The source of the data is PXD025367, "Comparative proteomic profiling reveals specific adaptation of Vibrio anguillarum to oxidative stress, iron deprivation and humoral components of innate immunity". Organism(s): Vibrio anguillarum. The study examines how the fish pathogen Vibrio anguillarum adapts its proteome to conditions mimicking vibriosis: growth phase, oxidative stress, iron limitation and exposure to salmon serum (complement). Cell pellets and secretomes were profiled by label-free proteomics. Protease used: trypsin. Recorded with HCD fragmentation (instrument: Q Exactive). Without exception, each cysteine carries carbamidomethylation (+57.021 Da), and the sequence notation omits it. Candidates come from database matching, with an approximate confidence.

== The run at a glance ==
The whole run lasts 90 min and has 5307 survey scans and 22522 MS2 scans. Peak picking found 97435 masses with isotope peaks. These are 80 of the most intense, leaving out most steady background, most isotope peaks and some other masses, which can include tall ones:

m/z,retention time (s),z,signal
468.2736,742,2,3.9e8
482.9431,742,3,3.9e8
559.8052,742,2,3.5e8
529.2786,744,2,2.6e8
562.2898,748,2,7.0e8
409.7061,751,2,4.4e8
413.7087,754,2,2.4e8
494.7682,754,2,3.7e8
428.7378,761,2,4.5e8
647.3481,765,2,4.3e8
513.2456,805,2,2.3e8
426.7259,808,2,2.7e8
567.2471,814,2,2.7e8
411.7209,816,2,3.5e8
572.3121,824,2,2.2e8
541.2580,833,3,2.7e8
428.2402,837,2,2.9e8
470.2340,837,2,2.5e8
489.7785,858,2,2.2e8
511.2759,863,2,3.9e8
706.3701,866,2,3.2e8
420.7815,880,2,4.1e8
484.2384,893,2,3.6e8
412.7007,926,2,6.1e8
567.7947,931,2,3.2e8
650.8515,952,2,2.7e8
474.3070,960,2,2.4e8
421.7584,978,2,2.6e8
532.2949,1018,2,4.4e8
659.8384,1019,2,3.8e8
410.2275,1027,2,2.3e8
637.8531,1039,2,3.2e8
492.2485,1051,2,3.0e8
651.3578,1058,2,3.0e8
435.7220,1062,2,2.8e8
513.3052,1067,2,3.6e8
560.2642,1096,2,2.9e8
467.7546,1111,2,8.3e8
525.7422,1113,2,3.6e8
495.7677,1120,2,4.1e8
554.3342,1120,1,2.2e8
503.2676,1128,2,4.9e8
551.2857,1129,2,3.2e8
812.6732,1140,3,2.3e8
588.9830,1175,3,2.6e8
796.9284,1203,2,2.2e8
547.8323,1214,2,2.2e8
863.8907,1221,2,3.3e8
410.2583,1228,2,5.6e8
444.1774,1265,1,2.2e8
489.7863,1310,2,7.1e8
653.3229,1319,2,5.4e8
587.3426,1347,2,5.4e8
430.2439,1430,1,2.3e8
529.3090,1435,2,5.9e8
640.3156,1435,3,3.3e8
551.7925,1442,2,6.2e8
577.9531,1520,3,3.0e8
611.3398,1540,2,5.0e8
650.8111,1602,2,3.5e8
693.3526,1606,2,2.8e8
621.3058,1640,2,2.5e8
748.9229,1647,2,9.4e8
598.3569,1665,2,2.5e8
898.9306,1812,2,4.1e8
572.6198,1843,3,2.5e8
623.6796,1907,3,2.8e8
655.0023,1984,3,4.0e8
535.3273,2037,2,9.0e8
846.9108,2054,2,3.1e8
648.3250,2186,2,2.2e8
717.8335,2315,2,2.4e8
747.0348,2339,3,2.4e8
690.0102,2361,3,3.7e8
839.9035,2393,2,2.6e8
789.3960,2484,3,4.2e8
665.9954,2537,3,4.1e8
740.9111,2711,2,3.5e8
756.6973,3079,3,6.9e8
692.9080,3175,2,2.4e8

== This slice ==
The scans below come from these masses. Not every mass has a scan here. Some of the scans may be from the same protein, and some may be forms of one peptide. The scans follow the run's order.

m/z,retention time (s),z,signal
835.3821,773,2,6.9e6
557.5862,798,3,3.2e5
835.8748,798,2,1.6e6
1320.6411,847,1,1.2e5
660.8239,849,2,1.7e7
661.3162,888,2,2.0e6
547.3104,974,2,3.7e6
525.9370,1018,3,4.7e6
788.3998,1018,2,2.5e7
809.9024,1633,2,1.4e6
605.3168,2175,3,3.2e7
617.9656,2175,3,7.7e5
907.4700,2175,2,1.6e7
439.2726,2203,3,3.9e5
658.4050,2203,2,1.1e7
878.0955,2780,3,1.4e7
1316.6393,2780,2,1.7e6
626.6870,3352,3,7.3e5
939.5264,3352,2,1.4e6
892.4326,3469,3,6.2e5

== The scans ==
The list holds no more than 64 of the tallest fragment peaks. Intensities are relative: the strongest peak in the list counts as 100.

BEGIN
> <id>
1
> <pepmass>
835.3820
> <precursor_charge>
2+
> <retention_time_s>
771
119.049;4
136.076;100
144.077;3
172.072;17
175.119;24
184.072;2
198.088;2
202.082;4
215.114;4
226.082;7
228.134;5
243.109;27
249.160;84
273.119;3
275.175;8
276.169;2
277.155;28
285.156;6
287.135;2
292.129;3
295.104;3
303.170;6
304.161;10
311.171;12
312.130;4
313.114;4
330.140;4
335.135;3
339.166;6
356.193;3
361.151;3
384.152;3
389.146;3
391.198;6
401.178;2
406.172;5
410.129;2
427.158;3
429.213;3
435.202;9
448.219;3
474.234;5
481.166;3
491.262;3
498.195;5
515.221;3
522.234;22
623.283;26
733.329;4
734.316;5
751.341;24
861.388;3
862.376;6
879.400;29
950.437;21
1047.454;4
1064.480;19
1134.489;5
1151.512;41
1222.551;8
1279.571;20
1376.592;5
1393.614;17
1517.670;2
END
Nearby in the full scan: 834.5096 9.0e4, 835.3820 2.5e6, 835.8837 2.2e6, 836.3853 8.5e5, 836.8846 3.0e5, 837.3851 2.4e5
Ion assignments: 136.076 -> immonium Y | 249.160 -> a2 | 1151.512 -> y10 | 879.400 -> y7 | 277.155 -> b2 | 243.109 -> internal-NGA | 623.283 -> y5 | 751.341 -> y6 | 175.119 -> y1 | 522.234 -> y4 | 950.437 -> y8 | 1279.571 -> y12 | 1064.480 -> y9 | 172.072 -> internal-NG | 1393.614 -> y13 | 304.161 -> y2 | 435.202 -> y3 | 1222.551 -> y11 | 285.156 -> internal-LNG | 391.198 -> b3 | 862.376 -> y7-17 | 228.134 -> internal-LN | 1376.592 -> y13-17 | 734.316 -> y6-17 | 1134.489 -> y10-17 | 330.140 -> internal-NGAS | 202.082 -> internal-SN | 1047.454 -> y9-17 | 733.329 -> y6-18 | 273.119 -> internal-ASN | 448.219 -> b4 | 861.388 -> y7-18 | 144.077 -> internal-NG-28 | 356.193 -> internal-LNGA | 429.213 -> internal-AQQT | 401.178 -> internal-SNAQ | 184.072 -> internal-SN-18 | 287.135 -> y2-17
Hits: {"YLNGASNAQQTSMER": 0.99}
Protein: Flagellin D (flaD, Q56571)

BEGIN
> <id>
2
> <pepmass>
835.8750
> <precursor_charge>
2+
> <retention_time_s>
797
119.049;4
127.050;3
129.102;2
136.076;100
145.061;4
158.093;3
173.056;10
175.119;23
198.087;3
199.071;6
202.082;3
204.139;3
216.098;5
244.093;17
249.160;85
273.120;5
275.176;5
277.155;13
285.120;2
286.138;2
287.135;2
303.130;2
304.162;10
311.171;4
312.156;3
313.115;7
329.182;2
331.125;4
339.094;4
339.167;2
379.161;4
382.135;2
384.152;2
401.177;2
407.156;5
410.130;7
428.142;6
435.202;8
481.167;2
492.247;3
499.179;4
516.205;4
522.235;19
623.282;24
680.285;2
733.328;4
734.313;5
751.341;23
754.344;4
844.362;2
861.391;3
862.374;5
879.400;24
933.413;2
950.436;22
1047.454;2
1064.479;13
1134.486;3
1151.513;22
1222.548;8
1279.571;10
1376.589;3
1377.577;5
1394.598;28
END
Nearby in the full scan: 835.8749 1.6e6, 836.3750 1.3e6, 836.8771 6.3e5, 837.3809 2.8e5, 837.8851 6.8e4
Against scan 1, this peptide measures about 0.99 Da heavier. Recurring here: that scan's y5, y6, y7, y8, y9, y10, y11 and y12. Shifted by that mass: scan 1's y13 to 1394.598.
Ion assignments: 136.076 -> immonium Y | 249.160 -> a2 | 1394.598 -> y13 | 623.282 -> y5 | 879.400 -> y7 | 175.119 -> y1 | 751.341 -> y6 | 1151.513 -> y10 | 950.436 -> y8 | 522.235 -> y4 | 244.093 -> internal-N(+0.98)GA | 1064.479 -> y9 | 277.155 -> b2 | 1279.571 -> y12 | 304.162 -> y2 | 173.056 -> internal-N(+0.98)G | 435.202 -> y3 | 1222.548 -> y11 | 862.374 -> y7-17 | 1377.577 -> y13-17 | 273.120 -> internal-ASN | 216.098 -> internal-GAS | 734.313 -> y6-17 | 145.061 -> internal-N(+0.98)G-28 | 331.125 -> internal-N(+0.98)GAS | 754.344 -> y14^2 | 733.328 -> y6-18 | 198.087 -> internal-GAS-18 | 861.391 -> y7-18 | 202.082 -> internal-SN | 158.093 -> y1-17 | 1134.486 -> y10-17 | 1376.589 -> y13-18 | 401.177 -> internal-SNAQ | 286.138 -> internal-LN(+0.98)G | 1047.454 -> y9-17 | 287.135 -> y2-17 | 933.413 -> y8-17
Hits: {"YLN(+0.98)GASNAQQTSMER": 0.99}
Protein: Flagellin D (flaD, Q56571)

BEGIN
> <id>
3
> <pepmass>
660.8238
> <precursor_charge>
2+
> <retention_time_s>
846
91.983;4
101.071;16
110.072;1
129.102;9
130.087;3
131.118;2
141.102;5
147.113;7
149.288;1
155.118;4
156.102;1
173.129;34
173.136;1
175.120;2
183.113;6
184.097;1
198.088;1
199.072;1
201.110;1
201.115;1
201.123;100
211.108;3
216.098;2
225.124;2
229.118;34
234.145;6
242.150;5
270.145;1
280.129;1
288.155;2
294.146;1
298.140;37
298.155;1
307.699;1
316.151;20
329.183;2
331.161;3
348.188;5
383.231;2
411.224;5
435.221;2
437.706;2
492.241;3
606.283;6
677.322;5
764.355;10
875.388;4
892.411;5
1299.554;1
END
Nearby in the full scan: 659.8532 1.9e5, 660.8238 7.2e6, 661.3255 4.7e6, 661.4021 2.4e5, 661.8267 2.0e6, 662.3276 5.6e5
Ion assignments: 201.123 -> a2 | 298.140 -> b3-18 | 229.118 -> b2 | 316.151 -> b3 | 101.071 -> immonium Q | 764.355 -> y8 | 129.102 -> y1-18 | 147.113 -> y1 | 234.145 -> y2 | 606.283 -> y6 | 242.150 -> internal-LQ | 348.188 -> y3 | 892.411 -> y9 | 411.224 -> b4-18 | 677.322 -> y7 | 875.388 -> y9-17 | 492.241 -> y5 | 211.108 -> b2-18 | 130.087 -> y1-17 | 331.161 -> y3-17 | 435.221 -> y4 | 288.155 -> a3 | 216.098 -> internal-QS | 329.183 -> internal-SLQ | 437.706 -> y9-18^2 | 198.088 -> internal-QS-18
Hits: {"DLSLQSANGSNSK": 0.99}
Protein: Flagellin D (flaD, Q56571)

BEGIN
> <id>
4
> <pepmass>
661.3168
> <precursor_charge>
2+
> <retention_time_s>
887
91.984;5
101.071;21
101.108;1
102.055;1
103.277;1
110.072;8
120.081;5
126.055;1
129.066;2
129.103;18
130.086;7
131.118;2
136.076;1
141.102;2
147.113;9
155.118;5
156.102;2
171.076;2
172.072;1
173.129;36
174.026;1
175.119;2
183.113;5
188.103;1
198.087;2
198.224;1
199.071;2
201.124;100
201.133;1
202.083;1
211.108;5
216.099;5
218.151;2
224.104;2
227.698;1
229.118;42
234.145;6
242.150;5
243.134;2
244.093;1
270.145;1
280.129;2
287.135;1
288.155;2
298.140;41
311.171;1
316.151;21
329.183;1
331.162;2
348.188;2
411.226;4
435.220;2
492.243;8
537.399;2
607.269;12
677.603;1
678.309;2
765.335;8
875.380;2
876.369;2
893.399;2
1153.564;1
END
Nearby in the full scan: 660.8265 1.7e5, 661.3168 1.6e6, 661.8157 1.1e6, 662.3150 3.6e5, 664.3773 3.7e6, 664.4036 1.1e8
Against scan 3, the neutral mass is about 0.99 Da heavier. The peaks in common include scan 3's b2, b3, y1, y2, y3, y4 and y5. Shifted by that mass: scan 3's y6 to 607.269, y7 to 678.309, y8 to 765.335, y9 to 893.399.
Ion assignments: 201.124 -> a2 | 229.118 -> b2 | 298.140 -> b3-18 | 101.071 -> immonium Q | 316.151 -> b3 | 129.103 -> y1-18 | 607.269 -> y6 | 147.113 -> y1 | 765.335 -> y8 | 492.243 -> y5 | 130.086 -> y1-17 | 234.145 -> y2 | 242.150 -> internal-LQ | 216.099 -> internal-QS | 211.108 -> b2-18 | 411.226 -> b4-18 | 198.087 -> internal-QS-18 | 288.155 -> a3 | 876.369 -> y9-17 | 435.220 -> y4 | 893.399 -> y9 | 678.309 -> y7 | 348.188 -> y3 | 331.162 -> y3-17 | 875.380 -> y9-18 | 101.108 -> immonium K | 311.171 -> internal-SLQ-18 | 329.183 -> internal-SLQ | 287.135 -> internal-QSA | 244.093 -> internal-AN(+0.98)G | 188.103 -> internal-QS-28 | 202.083 -> internal-SN
Hits: {"DLSLQSAN(+0.98)GSNSK": 0.99}
Protein: Flagellin D (flaD, Q56571)

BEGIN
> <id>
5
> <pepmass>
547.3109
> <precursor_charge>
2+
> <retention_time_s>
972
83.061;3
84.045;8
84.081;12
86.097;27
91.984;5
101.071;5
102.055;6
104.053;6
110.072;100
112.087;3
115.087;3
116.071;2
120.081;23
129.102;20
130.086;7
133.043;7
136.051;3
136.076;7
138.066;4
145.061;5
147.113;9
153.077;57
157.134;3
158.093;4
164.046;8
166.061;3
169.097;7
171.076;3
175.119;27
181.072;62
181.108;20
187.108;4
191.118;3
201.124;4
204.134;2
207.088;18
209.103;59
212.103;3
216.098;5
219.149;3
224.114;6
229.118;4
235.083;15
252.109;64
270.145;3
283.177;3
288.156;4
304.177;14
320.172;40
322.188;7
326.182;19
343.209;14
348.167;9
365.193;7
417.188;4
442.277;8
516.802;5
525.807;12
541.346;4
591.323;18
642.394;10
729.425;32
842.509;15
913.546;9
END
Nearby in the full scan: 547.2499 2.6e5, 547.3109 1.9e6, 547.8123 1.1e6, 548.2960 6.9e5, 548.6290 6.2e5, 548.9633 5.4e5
Ion assignments: 110.072 -> immonium H | 252.109 -> b2 | 181.072 -> b1 | 153.077 -> a1 | 729.425 -> y7 | 86.097 -> immonium L/I | 175.119 -> y1 | 326.182 -> y3-17 | 842.509 -> y8 | 343.209 -> y3 | 642.394 -> y6 | 913.546 -> y9 | 442.277 -> y4 | 365.193 -> b3 | 169.097 -> internal-PA | 224.114 -> a2 | 288.156 -> internal-STV | 541.346 -> y5 | 158.093 -> y1-17 | 201.124 -> internal-IS | 270.145 -> internal-STV-18 | 112.087 -> immonium R-17
Hits: {"(+43.01)-HAISTVVPAR": 0.85}
Protein: RNA-binding protein Hfq (hfq, B1P7H1)

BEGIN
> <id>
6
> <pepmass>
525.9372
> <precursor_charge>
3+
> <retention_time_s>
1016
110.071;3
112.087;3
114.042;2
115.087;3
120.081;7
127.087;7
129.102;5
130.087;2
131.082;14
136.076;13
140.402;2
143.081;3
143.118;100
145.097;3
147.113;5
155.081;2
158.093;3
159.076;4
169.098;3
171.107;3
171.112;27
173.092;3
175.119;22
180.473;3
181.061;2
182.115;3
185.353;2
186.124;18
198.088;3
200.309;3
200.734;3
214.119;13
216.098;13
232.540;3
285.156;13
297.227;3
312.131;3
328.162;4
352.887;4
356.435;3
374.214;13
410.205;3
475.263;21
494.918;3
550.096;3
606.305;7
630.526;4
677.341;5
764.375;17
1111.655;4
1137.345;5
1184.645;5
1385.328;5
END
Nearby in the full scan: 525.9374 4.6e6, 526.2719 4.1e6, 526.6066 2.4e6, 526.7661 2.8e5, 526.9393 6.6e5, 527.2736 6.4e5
Ion assignments: 143.118 -> a2 | 171.112 -> b2 | 175.119 -> y1 | 475.263 -> y4 | 186.124 -> internal-VN-28 | 764.375 -> y7 | 131.082 -> internal-SA-28 | 214.119 -> internal-VN | 216.098 -> internal-NT | 285.156 -> b3 | 374.214 -> y3 | 606.305 -> y5 | 677.341 -> y6 | 159.076 -> internal-SA | 328.162 -> internal-NVN | 158.093 -> y1-17 | 198.088 -> internal-NT-18 | 173.092 -> internal-TA | 145.097 -> internal-TA-28 | 112.087 -> immonium R-17 | 155.081 -> internal-TA-18
Hits: {"AVNVNTNVSAMTAQR": 0.99}
Protein: Flagellin D (flaD, Q56571) (or a close relative)

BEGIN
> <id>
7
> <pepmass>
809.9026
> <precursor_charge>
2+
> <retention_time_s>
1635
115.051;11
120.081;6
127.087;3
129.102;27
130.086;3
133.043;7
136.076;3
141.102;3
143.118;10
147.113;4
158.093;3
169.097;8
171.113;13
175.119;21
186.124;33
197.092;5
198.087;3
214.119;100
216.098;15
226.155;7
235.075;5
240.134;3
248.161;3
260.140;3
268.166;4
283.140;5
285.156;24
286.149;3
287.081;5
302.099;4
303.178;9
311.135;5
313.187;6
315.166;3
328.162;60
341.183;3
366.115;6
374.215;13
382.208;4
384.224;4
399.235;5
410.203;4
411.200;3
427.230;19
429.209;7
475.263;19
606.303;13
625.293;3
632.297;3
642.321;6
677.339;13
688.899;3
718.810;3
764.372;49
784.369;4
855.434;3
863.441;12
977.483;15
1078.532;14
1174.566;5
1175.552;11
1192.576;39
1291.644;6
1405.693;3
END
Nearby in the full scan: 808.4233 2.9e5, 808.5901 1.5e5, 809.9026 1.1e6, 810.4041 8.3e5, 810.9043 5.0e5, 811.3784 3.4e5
Compared with scan 6, this peptide measures about 43.00 Da heavier. Shared peaks include scan 6's y1, y3, y4, y5, y6 and y7. Moved by the same mass: scan 6's b2 to 214.119, b3 to 328.162.
Ion assignments: 214.119 -> b2 | 328.162 -> b3 | 764.372 -> y7 | 1192.576 -> y11 | 186.124 -> a2 | 175.119 -> y1 | 475.263 -> y4 | 427.230 -> b4 | 216.098 -> internal-NT | 977.483 -> y9 | 1078.532 -> y10 | 606.303 -> y5 | 677.339 -> y6 | 374.215 -> y3 | 863.441 -> y8 | 115.051 -> b1 | 1175.552 -> y11-17 | 303.178 -> y2 | 429.209 -> internal-NVNT | 1291.644 -> y12 | 642.321 -> b6 | 313.187 -> internal-VNV | 399.235 -> a4 | 1174.566 -> y11-18 | 311.135 -> b3-17 | 410.203 -> b4-17 | 1405.693 -> y13 | 286.149 -> y2-17 | 315.166 -> internal-VNT | 158.093 -> y1-17 | 855.434 -> b8 | 625.293 -> b6-17 | 198.087 -> internal-NT-18
Hits: {"(+43.01)-AVNVNTNVSAMTAQR": 0.80}
Protein: Flagellin D (flaD, Q56571) (or a close relative), if the peptide is right

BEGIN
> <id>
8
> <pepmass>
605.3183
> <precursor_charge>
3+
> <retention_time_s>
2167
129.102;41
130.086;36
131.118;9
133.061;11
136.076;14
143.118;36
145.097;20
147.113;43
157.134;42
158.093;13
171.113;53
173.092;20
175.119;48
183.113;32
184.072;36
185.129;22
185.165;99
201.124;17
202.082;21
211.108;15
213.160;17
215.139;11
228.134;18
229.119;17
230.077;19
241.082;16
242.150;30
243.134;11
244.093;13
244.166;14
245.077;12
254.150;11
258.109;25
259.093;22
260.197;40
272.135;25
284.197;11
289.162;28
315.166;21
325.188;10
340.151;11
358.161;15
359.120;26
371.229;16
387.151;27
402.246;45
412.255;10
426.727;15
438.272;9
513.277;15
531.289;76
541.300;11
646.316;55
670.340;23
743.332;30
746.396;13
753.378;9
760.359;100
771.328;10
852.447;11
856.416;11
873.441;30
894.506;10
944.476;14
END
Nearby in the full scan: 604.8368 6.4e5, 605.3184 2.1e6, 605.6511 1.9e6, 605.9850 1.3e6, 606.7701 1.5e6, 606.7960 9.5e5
Ion assignments: 760.359 -> y6 | 531.289 -> y4 | 646.316 -> y5 | 171.113 -> b2 | 175.119 -> y1 | 402.246 -> y3 | 157.134 -> internal-AI-28 | 143.118 -> a2 | 183.113 -> internal-VT-18 | 873.441 -> y7 | 743.332 -> y6-17 | 242.150 -> internal-IQ | 289.162 -> y2 | 387.151 -> internal-QEE | 359.120 -> internal-NDE | 258.109 -> internal-QE | 272.135 -> y2-17 | 670.340 -> b6 | 259.093 -> internal-EE | 185.129 -> internal-AI | 202.082 -> internal-ND-28 | 173.092 -> internal-TA | 145.097 -> internal-TA-28 | 230.077 -> internal-ND | 228.134 -> internal-LN | 229.119 -> internal-EV | 201.124 -> internal-VT | 241.082 -> internal-EE-18 | 358.161 -> internal-EEV | 513.277 -> y4-18 | 211.108 -> internal-EV-18 | 944.476 -> y8 | 158.093 -> y1-17 | 245.077 -> internal-DE | 852.447 -> b8-18 | 284.197 -> b3 | 856.416 -> y7-17 | 340.151 -> internal-EEV-18 | 243.134 -> internal-EL | 215.139 -> internal-EL-28 | 541.300 -> b5 | 412.255 -> b4
Hits: {"VAIQEEVTALNDELNR": 0.99}
Protein: Flagellin D (flaD, Q56571)

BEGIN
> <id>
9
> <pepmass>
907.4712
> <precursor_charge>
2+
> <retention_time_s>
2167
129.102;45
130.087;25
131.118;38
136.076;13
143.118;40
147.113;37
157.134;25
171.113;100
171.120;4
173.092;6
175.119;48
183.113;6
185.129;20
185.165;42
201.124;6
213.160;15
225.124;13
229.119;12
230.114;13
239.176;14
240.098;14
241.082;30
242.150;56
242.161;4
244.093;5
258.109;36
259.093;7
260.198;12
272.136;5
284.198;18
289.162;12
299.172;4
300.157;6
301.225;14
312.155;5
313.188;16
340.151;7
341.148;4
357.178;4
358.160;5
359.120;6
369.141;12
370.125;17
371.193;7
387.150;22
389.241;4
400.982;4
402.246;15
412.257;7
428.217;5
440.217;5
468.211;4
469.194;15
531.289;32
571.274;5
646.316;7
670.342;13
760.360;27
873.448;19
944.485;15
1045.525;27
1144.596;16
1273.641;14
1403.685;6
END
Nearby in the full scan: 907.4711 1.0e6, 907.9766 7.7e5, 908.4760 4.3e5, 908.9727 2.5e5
The same neutral mass as scan 8, in a different charge state and at about the same time. The peaks in common include that scan's y1, y2, y3, y4, y5, y6, y7 and y8.
Ion assignments: 171.113 -> b2 | 175.119 -> y1 | 143.118 -> a2 | 531.289 -> y4 | 1045.525 -> y9 | 760.360 -> y6 | 387.150 -> internal-QEE | 873.448 -> y7 | 284.198 -> b3 | 1144.596 -> y10 | 313.188 -> internal-AIQ | 944.485 -> y8 | 402.246 -> y3 | 1273.641 -> y11 | 670.342 -> b6 | 289.162 -> y2 | 369.141 -> internal-QEE-18 | 371.193 -> internal-IQE | 412.257 -> b4 | 340.151 -> internal-EEV-18 | 646.316 -> y5 | 359.120 -> internal-NDE | 358.160 -> internal-EEV | 272.136 -> y2-17 | 299.172 -> internal-ALN | 357.178 -> internal-ELN
Hits: {"VAIQEEVTALNDELNR": 0.99}
Protein: Flagellin D (flaD, Q56571)

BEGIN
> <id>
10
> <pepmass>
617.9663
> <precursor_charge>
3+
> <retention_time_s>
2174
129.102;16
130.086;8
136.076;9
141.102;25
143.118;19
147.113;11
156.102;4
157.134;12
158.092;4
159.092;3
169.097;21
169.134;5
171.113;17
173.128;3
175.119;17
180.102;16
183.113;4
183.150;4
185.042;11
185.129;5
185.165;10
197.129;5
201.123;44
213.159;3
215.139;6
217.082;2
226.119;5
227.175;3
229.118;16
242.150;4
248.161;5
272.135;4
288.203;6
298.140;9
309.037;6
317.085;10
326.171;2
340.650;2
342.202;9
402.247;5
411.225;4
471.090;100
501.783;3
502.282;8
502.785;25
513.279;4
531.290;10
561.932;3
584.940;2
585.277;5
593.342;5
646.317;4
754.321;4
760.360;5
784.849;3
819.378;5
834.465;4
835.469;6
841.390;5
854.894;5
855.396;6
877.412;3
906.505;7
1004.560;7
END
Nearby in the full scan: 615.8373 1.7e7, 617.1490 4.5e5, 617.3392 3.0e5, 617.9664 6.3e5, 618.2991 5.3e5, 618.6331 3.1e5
Ion assignments: 143.118 -> a2 | 171.113 -> b2 | 175.119 -> y1 | 531.290 -> y4 | 841.390 -> y14^2 | 402.247 -> y3 | 760.360 -> y6 | 513.279 -> y4-18 | 272.135 -> y2-17 | 158.092 -> y1-17 | 646.317 -> y5 | 784.849 -> y13^2 | 584.940 -> y15^3
Hits: {"VAIQEEVTALNDELNR with a calcium ion in place of two protons (+37.947 Da) (unlocalised)": 0.40}
Protein: Flagellin D (flaD, Q56571), if the peptide is right

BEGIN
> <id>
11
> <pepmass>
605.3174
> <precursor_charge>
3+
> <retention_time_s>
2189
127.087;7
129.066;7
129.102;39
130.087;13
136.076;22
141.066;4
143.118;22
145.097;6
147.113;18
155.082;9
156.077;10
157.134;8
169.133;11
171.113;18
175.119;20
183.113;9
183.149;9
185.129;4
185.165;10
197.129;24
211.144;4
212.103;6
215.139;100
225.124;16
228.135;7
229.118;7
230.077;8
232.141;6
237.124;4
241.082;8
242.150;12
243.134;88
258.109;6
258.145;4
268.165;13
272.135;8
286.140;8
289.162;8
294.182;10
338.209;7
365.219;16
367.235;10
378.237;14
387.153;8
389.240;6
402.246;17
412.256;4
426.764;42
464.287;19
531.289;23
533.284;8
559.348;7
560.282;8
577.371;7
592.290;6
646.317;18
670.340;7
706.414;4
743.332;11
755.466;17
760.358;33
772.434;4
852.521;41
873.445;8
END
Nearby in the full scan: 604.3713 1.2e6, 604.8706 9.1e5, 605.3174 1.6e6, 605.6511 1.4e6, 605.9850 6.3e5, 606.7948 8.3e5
Same neutral mass as scan 9, in a different charge state and at about the same time. Recurring here: that scan's b6, y1, y2, y3, y4, y5, y6 and y7.
Ion assignments: 760.358 -> y6 | 531.289 -> y4 | 143.118 -> a2 | 175.119 -> y1 | 171.113 -> b2 | 646.317 -> y5 | 402.246 -> y3 | 743.332 -> y6-17 | 873.445 -> y7 | 289.162 -> y2 | 387.153 -> internal-QEE | 272.135 -> y2-17 | 670.340 -> b6 | 412.256 -> b4
Hits: {"VAIQEEVTALNDELNR": 0.99}
Protein: Flagellin D (flaD, Q56571)
Likely co-fragmented peptide: ELLPPVAVLEK [z=2] - 147.113 -> y1 | 243.134 -> b2 | 389.240 -> y3 | 559.348 -> y5 | 755.466 -> y7 | 852.521 -> y8

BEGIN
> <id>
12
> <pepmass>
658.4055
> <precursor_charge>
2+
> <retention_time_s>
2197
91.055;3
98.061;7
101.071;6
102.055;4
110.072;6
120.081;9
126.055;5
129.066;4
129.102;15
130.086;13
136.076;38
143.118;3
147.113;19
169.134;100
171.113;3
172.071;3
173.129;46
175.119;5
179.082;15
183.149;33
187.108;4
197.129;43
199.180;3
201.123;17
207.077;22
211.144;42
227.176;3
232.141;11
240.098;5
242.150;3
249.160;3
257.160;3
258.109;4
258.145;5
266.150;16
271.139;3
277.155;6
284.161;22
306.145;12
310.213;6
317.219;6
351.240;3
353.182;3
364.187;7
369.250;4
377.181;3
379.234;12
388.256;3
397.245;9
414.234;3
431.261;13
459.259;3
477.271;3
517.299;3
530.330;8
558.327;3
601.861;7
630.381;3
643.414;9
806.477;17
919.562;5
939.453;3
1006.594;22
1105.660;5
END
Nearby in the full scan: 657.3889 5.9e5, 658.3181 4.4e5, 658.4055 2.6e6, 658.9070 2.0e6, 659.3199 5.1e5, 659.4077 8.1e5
Ion assignments: 211.144 -> b2 | 136.076 -> immonium Y | 183.149 -> a2 | 1006.594 -> y9 | 284.161 -> internal-PVS | 147.113 -> y1 | 806.477 -> y7 | 266.150 -> internal-PVS-18 | 129.102 -> y1-18 | 130.086 -> y1-17 | 431.261 -> y4 | 379.234 -> b4-18 | 397.245 -> b4 | 643.414 -> y6 | 530.330 -> y5 | 601.861 -> y11^2 | 364.187 -> internal-SIY | 317.219 -> y3 | 310.213 -> b3 | 1105.660 -> y10 | 919.562 -> y8 | 369.250 -> a4 | 414.234 -> y4-17 | 477.271 -> internal-SIYL | 271.139 -> internal-VNG
Hits: {"IPVSIYLVNGIK": 0.99}
Protein: RNA-binding protein Hfq (hfq, B1P7H1)

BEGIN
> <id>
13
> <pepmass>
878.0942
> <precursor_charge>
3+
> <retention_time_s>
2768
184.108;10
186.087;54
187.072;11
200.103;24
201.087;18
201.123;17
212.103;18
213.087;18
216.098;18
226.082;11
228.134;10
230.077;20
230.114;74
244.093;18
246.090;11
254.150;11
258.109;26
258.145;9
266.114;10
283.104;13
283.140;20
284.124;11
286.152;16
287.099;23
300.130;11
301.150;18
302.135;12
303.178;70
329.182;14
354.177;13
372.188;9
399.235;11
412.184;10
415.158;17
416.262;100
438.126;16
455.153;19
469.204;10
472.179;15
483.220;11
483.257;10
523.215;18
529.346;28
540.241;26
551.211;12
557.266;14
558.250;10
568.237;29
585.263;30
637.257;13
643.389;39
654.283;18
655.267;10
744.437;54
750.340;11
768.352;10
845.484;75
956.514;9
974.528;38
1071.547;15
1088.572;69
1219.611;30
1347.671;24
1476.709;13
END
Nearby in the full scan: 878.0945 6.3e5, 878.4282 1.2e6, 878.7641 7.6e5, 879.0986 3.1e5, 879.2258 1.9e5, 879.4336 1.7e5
Ion assignments: 416.262 -> y3 | 845.484 -> y7 | 230.114 -> internal-QT | 303.178 -> y2 | 1088.572 -> y9 | 186.087 -> b2 | 744.437 -> y6 | 643.389 -> y5 | 974.528 -> y8 | 585.263 -> b6 | 1219.611 -> y10 | 568.237 -> b6-17 | 529.346 -> y4 | 258.109 -> internal-AEG | 1347.671 -> y12 | 200.103 -> internal-AQ | 287.099 -> internal-NDG | 283.140 -> internal-AQT-18 | 230.077 -> internal-ND | 455.153 -> b5-17 | 212.103 -> internal-QT-18 | 301.150 -> internal-AQT | 216.098 -> internal-TN | 201.087 -> internal-AE | 654.283 -> b7-18 | 244.093 -> internal-NE | 201.123 -> internal-IS | 415.158 -> b4 | 286.152 -> y2-17 | 472.179 -> b5 | 1071.547 -> y9-17 | 329.182 -> internal-TNI | 557.266 -> a6 | 283.104 -> b3-17 | 1476.709 -> y13 | 302.135 -> internal-TAE | 187.072 -> internal-EG | 226.082 -> internal-NE-18 | 399.235 -> y3-17 | 284.124 -> internal-TAE-18 | 300.130 -> b3 | 246.090 -> internal-MN | 768.352 -> b8-17 | 655.267 -> b7-17 | 228.134 -> internal-NI | 258.145 -> internal-GIS | 956.514 -> y8-18 | 372.188 -> internal-AQTA
Hits: {"NANDGISIAQTAEGAMNETTNILQR": 0.99}
Protein: Flagellin D (flaD, Q56571) (or a close relative)

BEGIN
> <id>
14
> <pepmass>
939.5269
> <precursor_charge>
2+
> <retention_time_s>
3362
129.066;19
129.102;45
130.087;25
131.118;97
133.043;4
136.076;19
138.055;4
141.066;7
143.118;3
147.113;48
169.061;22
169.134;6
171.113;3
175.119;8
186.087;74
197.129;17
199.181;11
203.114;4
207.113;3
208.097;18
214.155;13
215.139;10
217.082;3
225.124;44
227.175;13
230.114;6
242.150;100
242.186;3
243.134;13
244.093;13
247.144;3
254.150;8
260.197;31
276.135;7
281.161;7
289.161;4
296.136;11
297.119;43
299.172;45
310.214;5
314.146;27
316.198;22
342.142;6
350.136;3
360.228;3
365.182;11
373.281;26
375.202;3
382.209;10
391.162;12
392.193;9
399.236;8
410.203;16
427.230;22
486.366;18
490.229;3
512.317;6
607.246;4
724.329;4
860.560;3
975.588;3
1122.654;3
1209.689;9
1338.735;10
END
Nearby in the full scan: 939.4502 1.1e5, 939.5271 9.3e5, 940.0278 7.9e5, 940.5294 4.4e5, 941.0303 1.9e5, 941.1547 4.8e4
Ion assignments: 242.150 -> b2 | 147.113 -> y1 | 129.102 -> y1-18 | 299.172 -> b3 | 225.124 -> b2-17 | 260.197 -> y2 | 314.146 -> internal-QGQ | 373.281 -> y3 | 130.087 -> y1-17 | 427.230 -> b4 | 486.366 -> y4 | 410.203 -> b4-17 | 214.155 -> a2 | 391.162 -> internal-FDQ | 1338.735 -> y11 | 1209.689 -> y10 | 399.236 -> a4 | 281.161 -> b3-18 | 375.202 -> internal-QFV | 1122.654 -> y9 | 860.560 -> y7 | 975.588 -> y8 | 350.136 -> internal-SFD | 360.228 -> internal-FVI | 490.229 -> internal-DQFV | 242.186 -> y2-18
Hits: {"LQGQIESFDQFVILLK": 0.99}
Protein: RNA-binding protein Hfq (hfq, B1P7H1)

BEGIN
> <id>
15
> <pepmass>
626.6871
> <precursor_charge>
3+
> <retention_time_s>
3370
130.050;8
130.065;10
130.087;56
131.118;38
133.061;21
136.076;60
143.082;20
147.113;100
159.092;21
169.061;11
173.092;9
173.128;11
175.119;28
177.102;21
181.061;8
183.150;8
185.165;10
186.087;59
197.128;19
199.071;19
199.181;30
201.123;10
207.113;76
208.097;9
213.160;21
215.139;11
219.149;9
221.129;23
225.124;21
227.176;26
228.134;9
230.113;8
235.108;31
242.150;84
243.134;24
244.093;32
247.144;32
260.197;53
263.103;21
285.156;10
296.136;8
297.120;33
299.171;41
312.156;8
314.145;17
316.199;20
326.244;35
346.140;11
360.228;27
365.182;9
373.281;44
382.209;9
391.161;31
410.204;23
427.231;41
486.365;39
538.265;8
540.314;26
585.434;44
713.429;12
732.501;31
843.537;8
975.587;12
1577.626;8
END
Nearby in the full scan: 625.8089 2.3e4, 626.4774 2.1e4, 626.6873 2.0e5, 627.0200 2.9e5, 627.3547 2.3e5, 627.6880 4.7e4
Same neutral mass as scan 14, in a different charge state and at about the same time. Shared peaks include that scan's b2, b3, b4, y1, y2, y3, y4 and y8.
Ion assignments: 147.113 -> y1 | 242.150 -> b2 | 130.087 -> y1-17 | 260.197 -> y2 | 373.281 -> y3 | 585.434 -> y5 | 299.171 -> b3 | 427.231 -> b4 | 486.365 -> y4 | 326.244 -> internal-VIL | 732.501 -> y6 | 391.161 -> internal-FDQ | 360.228 -> internal-FVI | 540.314 -> b5 | 410.204 -> b4-17 | 225.124 -> b2-17 | 314.145 -> internal-QGQ | 975.587 -> y8 | 843.537 -> y7-17
Hits: {"LQGQIESFDQFVILLK": 0.99}
Protein: RNA-binding protein Hfq (hfq, B1P7H1)

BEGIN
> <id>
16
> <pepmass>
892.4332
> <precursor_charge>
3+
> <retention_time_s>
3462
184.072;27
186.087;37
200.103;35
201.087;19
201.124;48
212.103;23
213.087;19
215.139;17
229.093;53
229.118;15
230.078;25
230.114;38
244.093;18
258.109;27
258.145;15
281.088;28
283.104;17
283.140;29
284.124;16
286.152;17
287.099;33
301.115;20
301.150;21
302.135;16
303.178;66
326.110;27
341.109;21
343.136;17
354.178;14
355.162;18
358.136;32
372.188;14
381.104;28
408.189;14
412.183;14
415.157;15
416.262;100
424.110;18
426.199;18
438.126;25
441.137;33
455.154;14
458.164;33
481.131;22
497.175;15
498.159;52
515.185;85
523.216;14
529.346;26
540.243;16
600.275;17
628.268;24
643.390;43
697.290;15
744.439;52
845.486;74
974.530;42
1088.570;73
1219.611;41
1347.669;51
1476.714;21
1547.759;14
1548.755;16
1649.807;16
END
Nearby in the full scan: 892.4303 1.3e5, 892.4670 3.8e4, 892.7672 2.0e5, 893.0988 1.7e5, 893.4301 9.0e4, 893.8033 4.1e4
Compared with scan 13, this peptide measures about 43.02 Da heavier. Shared peaks include scan 13's y5, y6, y7, y8, y9, y10, y12 and y13. Moved by the same mass: scan 13's b4 to 458.164, b5 to 515.185, b6 to 628.268.
Ion assignments: 416.262 -> y3 | 515.185 -> b5 | 845.486 -> y7 | 1088.570 -> y9 | 303.178 -> y2 | 229.093 -> b2 | 498.159 -> b5-17 | 744.439 -> y6 | 1347.669 -> y12 | 201.124 -> internal-IS | 643.390 -> y5 | 974.530 -> y8 | 1219.611 -> y10 | 230.114 -> internal-QT | 186.087 -> internal-AN | 200.103 -> internal-AQ | 458.164 -> b4 | 287.099 -> internal-NDG | 441.137 -> b4-17 | 358.136 -> internal-ANDG | 283.140 -> internal-AQT-18 | 258.109 -> internal-AEG | 326.110 -> b3-17 | 529.346 -> y4 | 230.078 -> internal-ND | 628.268 -> b6 | 212.103 -> internal-QT-18 | 301.150 -> internal-AQT | 1476.714 -> y13 | 301.115 -> internal-AND | 201.087 -> internal-AE | 244.093 -> internal-NE | 286.152 -> y2-17 | 343.136 -> b3 | 600.275 -> a6 | 284.124 -> internal-TAE-18 | 1548.755 -> y14 iso1 | 302.135 -> internal-TAE | 258.145 -> internal-GIS | 697.290 -> b7-18 | 497.175 -> b5-18 | 372.188 -> internal-AQTA | 1547.759 -> y14
Hits: {"(+43.01)-NANDGISIAQTAEGAMNETTNILQR": 0.80}
Protein: Flagellin D (flaD, Q56571) (or a close relative), if the peptide is right

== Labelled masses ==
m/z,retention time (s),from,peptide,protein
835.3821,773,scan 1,YLNGASNAQQTSMER,flaD
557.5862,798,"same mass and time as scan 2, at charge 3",YLN(+0.98)GASNAQQTSMER,flaD
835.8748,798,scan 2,YLN(+0.98)GASNAQQTSMER,flaD
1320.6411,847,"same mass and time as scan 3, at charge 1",DLSLQSANGSNSK,flaD
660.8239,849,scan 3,DLSLQSANGSNSK,flaD
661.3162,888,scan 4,DLSLQSAN(+0.98)GSNSK,flaD
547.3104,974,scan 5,(+43.01)-HAISTVVPAR,hfq
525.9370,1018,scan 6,AVNVNTNVSAMTAQR,flaD (or a close relative)
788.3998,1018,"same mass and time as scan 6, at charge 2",AVNVNTNVSAMTAQR,flaD (or a close relative)
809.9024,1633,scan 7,(+43.01)-AVNVNTNVSAMTAQR (uncertain),"flaD (or a close relative), if the peptide is right"
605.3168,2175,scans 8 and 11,VAIQEEVTALNDELNR,flaD
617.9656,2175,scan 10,"VAIQEEVTALNDELNR, carrying a calcium ion in place of two protons (+37.947 Da) at an undetermined site (only a guess)","flaD, if the peptide is right"
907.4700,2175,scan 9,VAIQEEVTALNDELNR,flaD
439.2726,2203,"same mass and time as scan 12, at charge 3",IPVSIYLVNGIK,hfq
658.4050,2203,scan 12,IPVSIYLVNGIK,hfq
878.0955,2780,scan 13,NANDGISIAQTAEGAMNETTNILQR,flaD (or a close relative)
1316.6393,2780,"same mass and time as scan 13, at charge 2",NANDGISIAQTAEGAMNETTNILQR,flaD (or a close relative)
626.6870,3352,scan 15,LQGQIESFDQFVILLK,hfq
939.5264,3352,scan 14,LQGQIESFDQFVILLK,hfq
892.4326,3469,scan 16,(+43.01)-NANDGISIAQTAEGAMNETTNILQR (uncertain),"flaD (or a close relative), if the peptide is right"

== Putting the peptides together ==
- Scans 1, 2, 3, 4, 6, 8, 9, 11 and 13: 5 peptides of Flagellin D (flaD, Q56571). These scans cover residues 2-31, 67-91, 94-106 and 110-125 of its 377 residues. 2 of the peptides could also come from a close relative. Scans 7, 10 and 16 may belong here too.
- Scans 5, 12, 14 and 15: 3 peptides of RNA-binding protein Hfq (hfq, B1P7H1). These scans cover residues 20-47 and 57-66 of its 88 residues.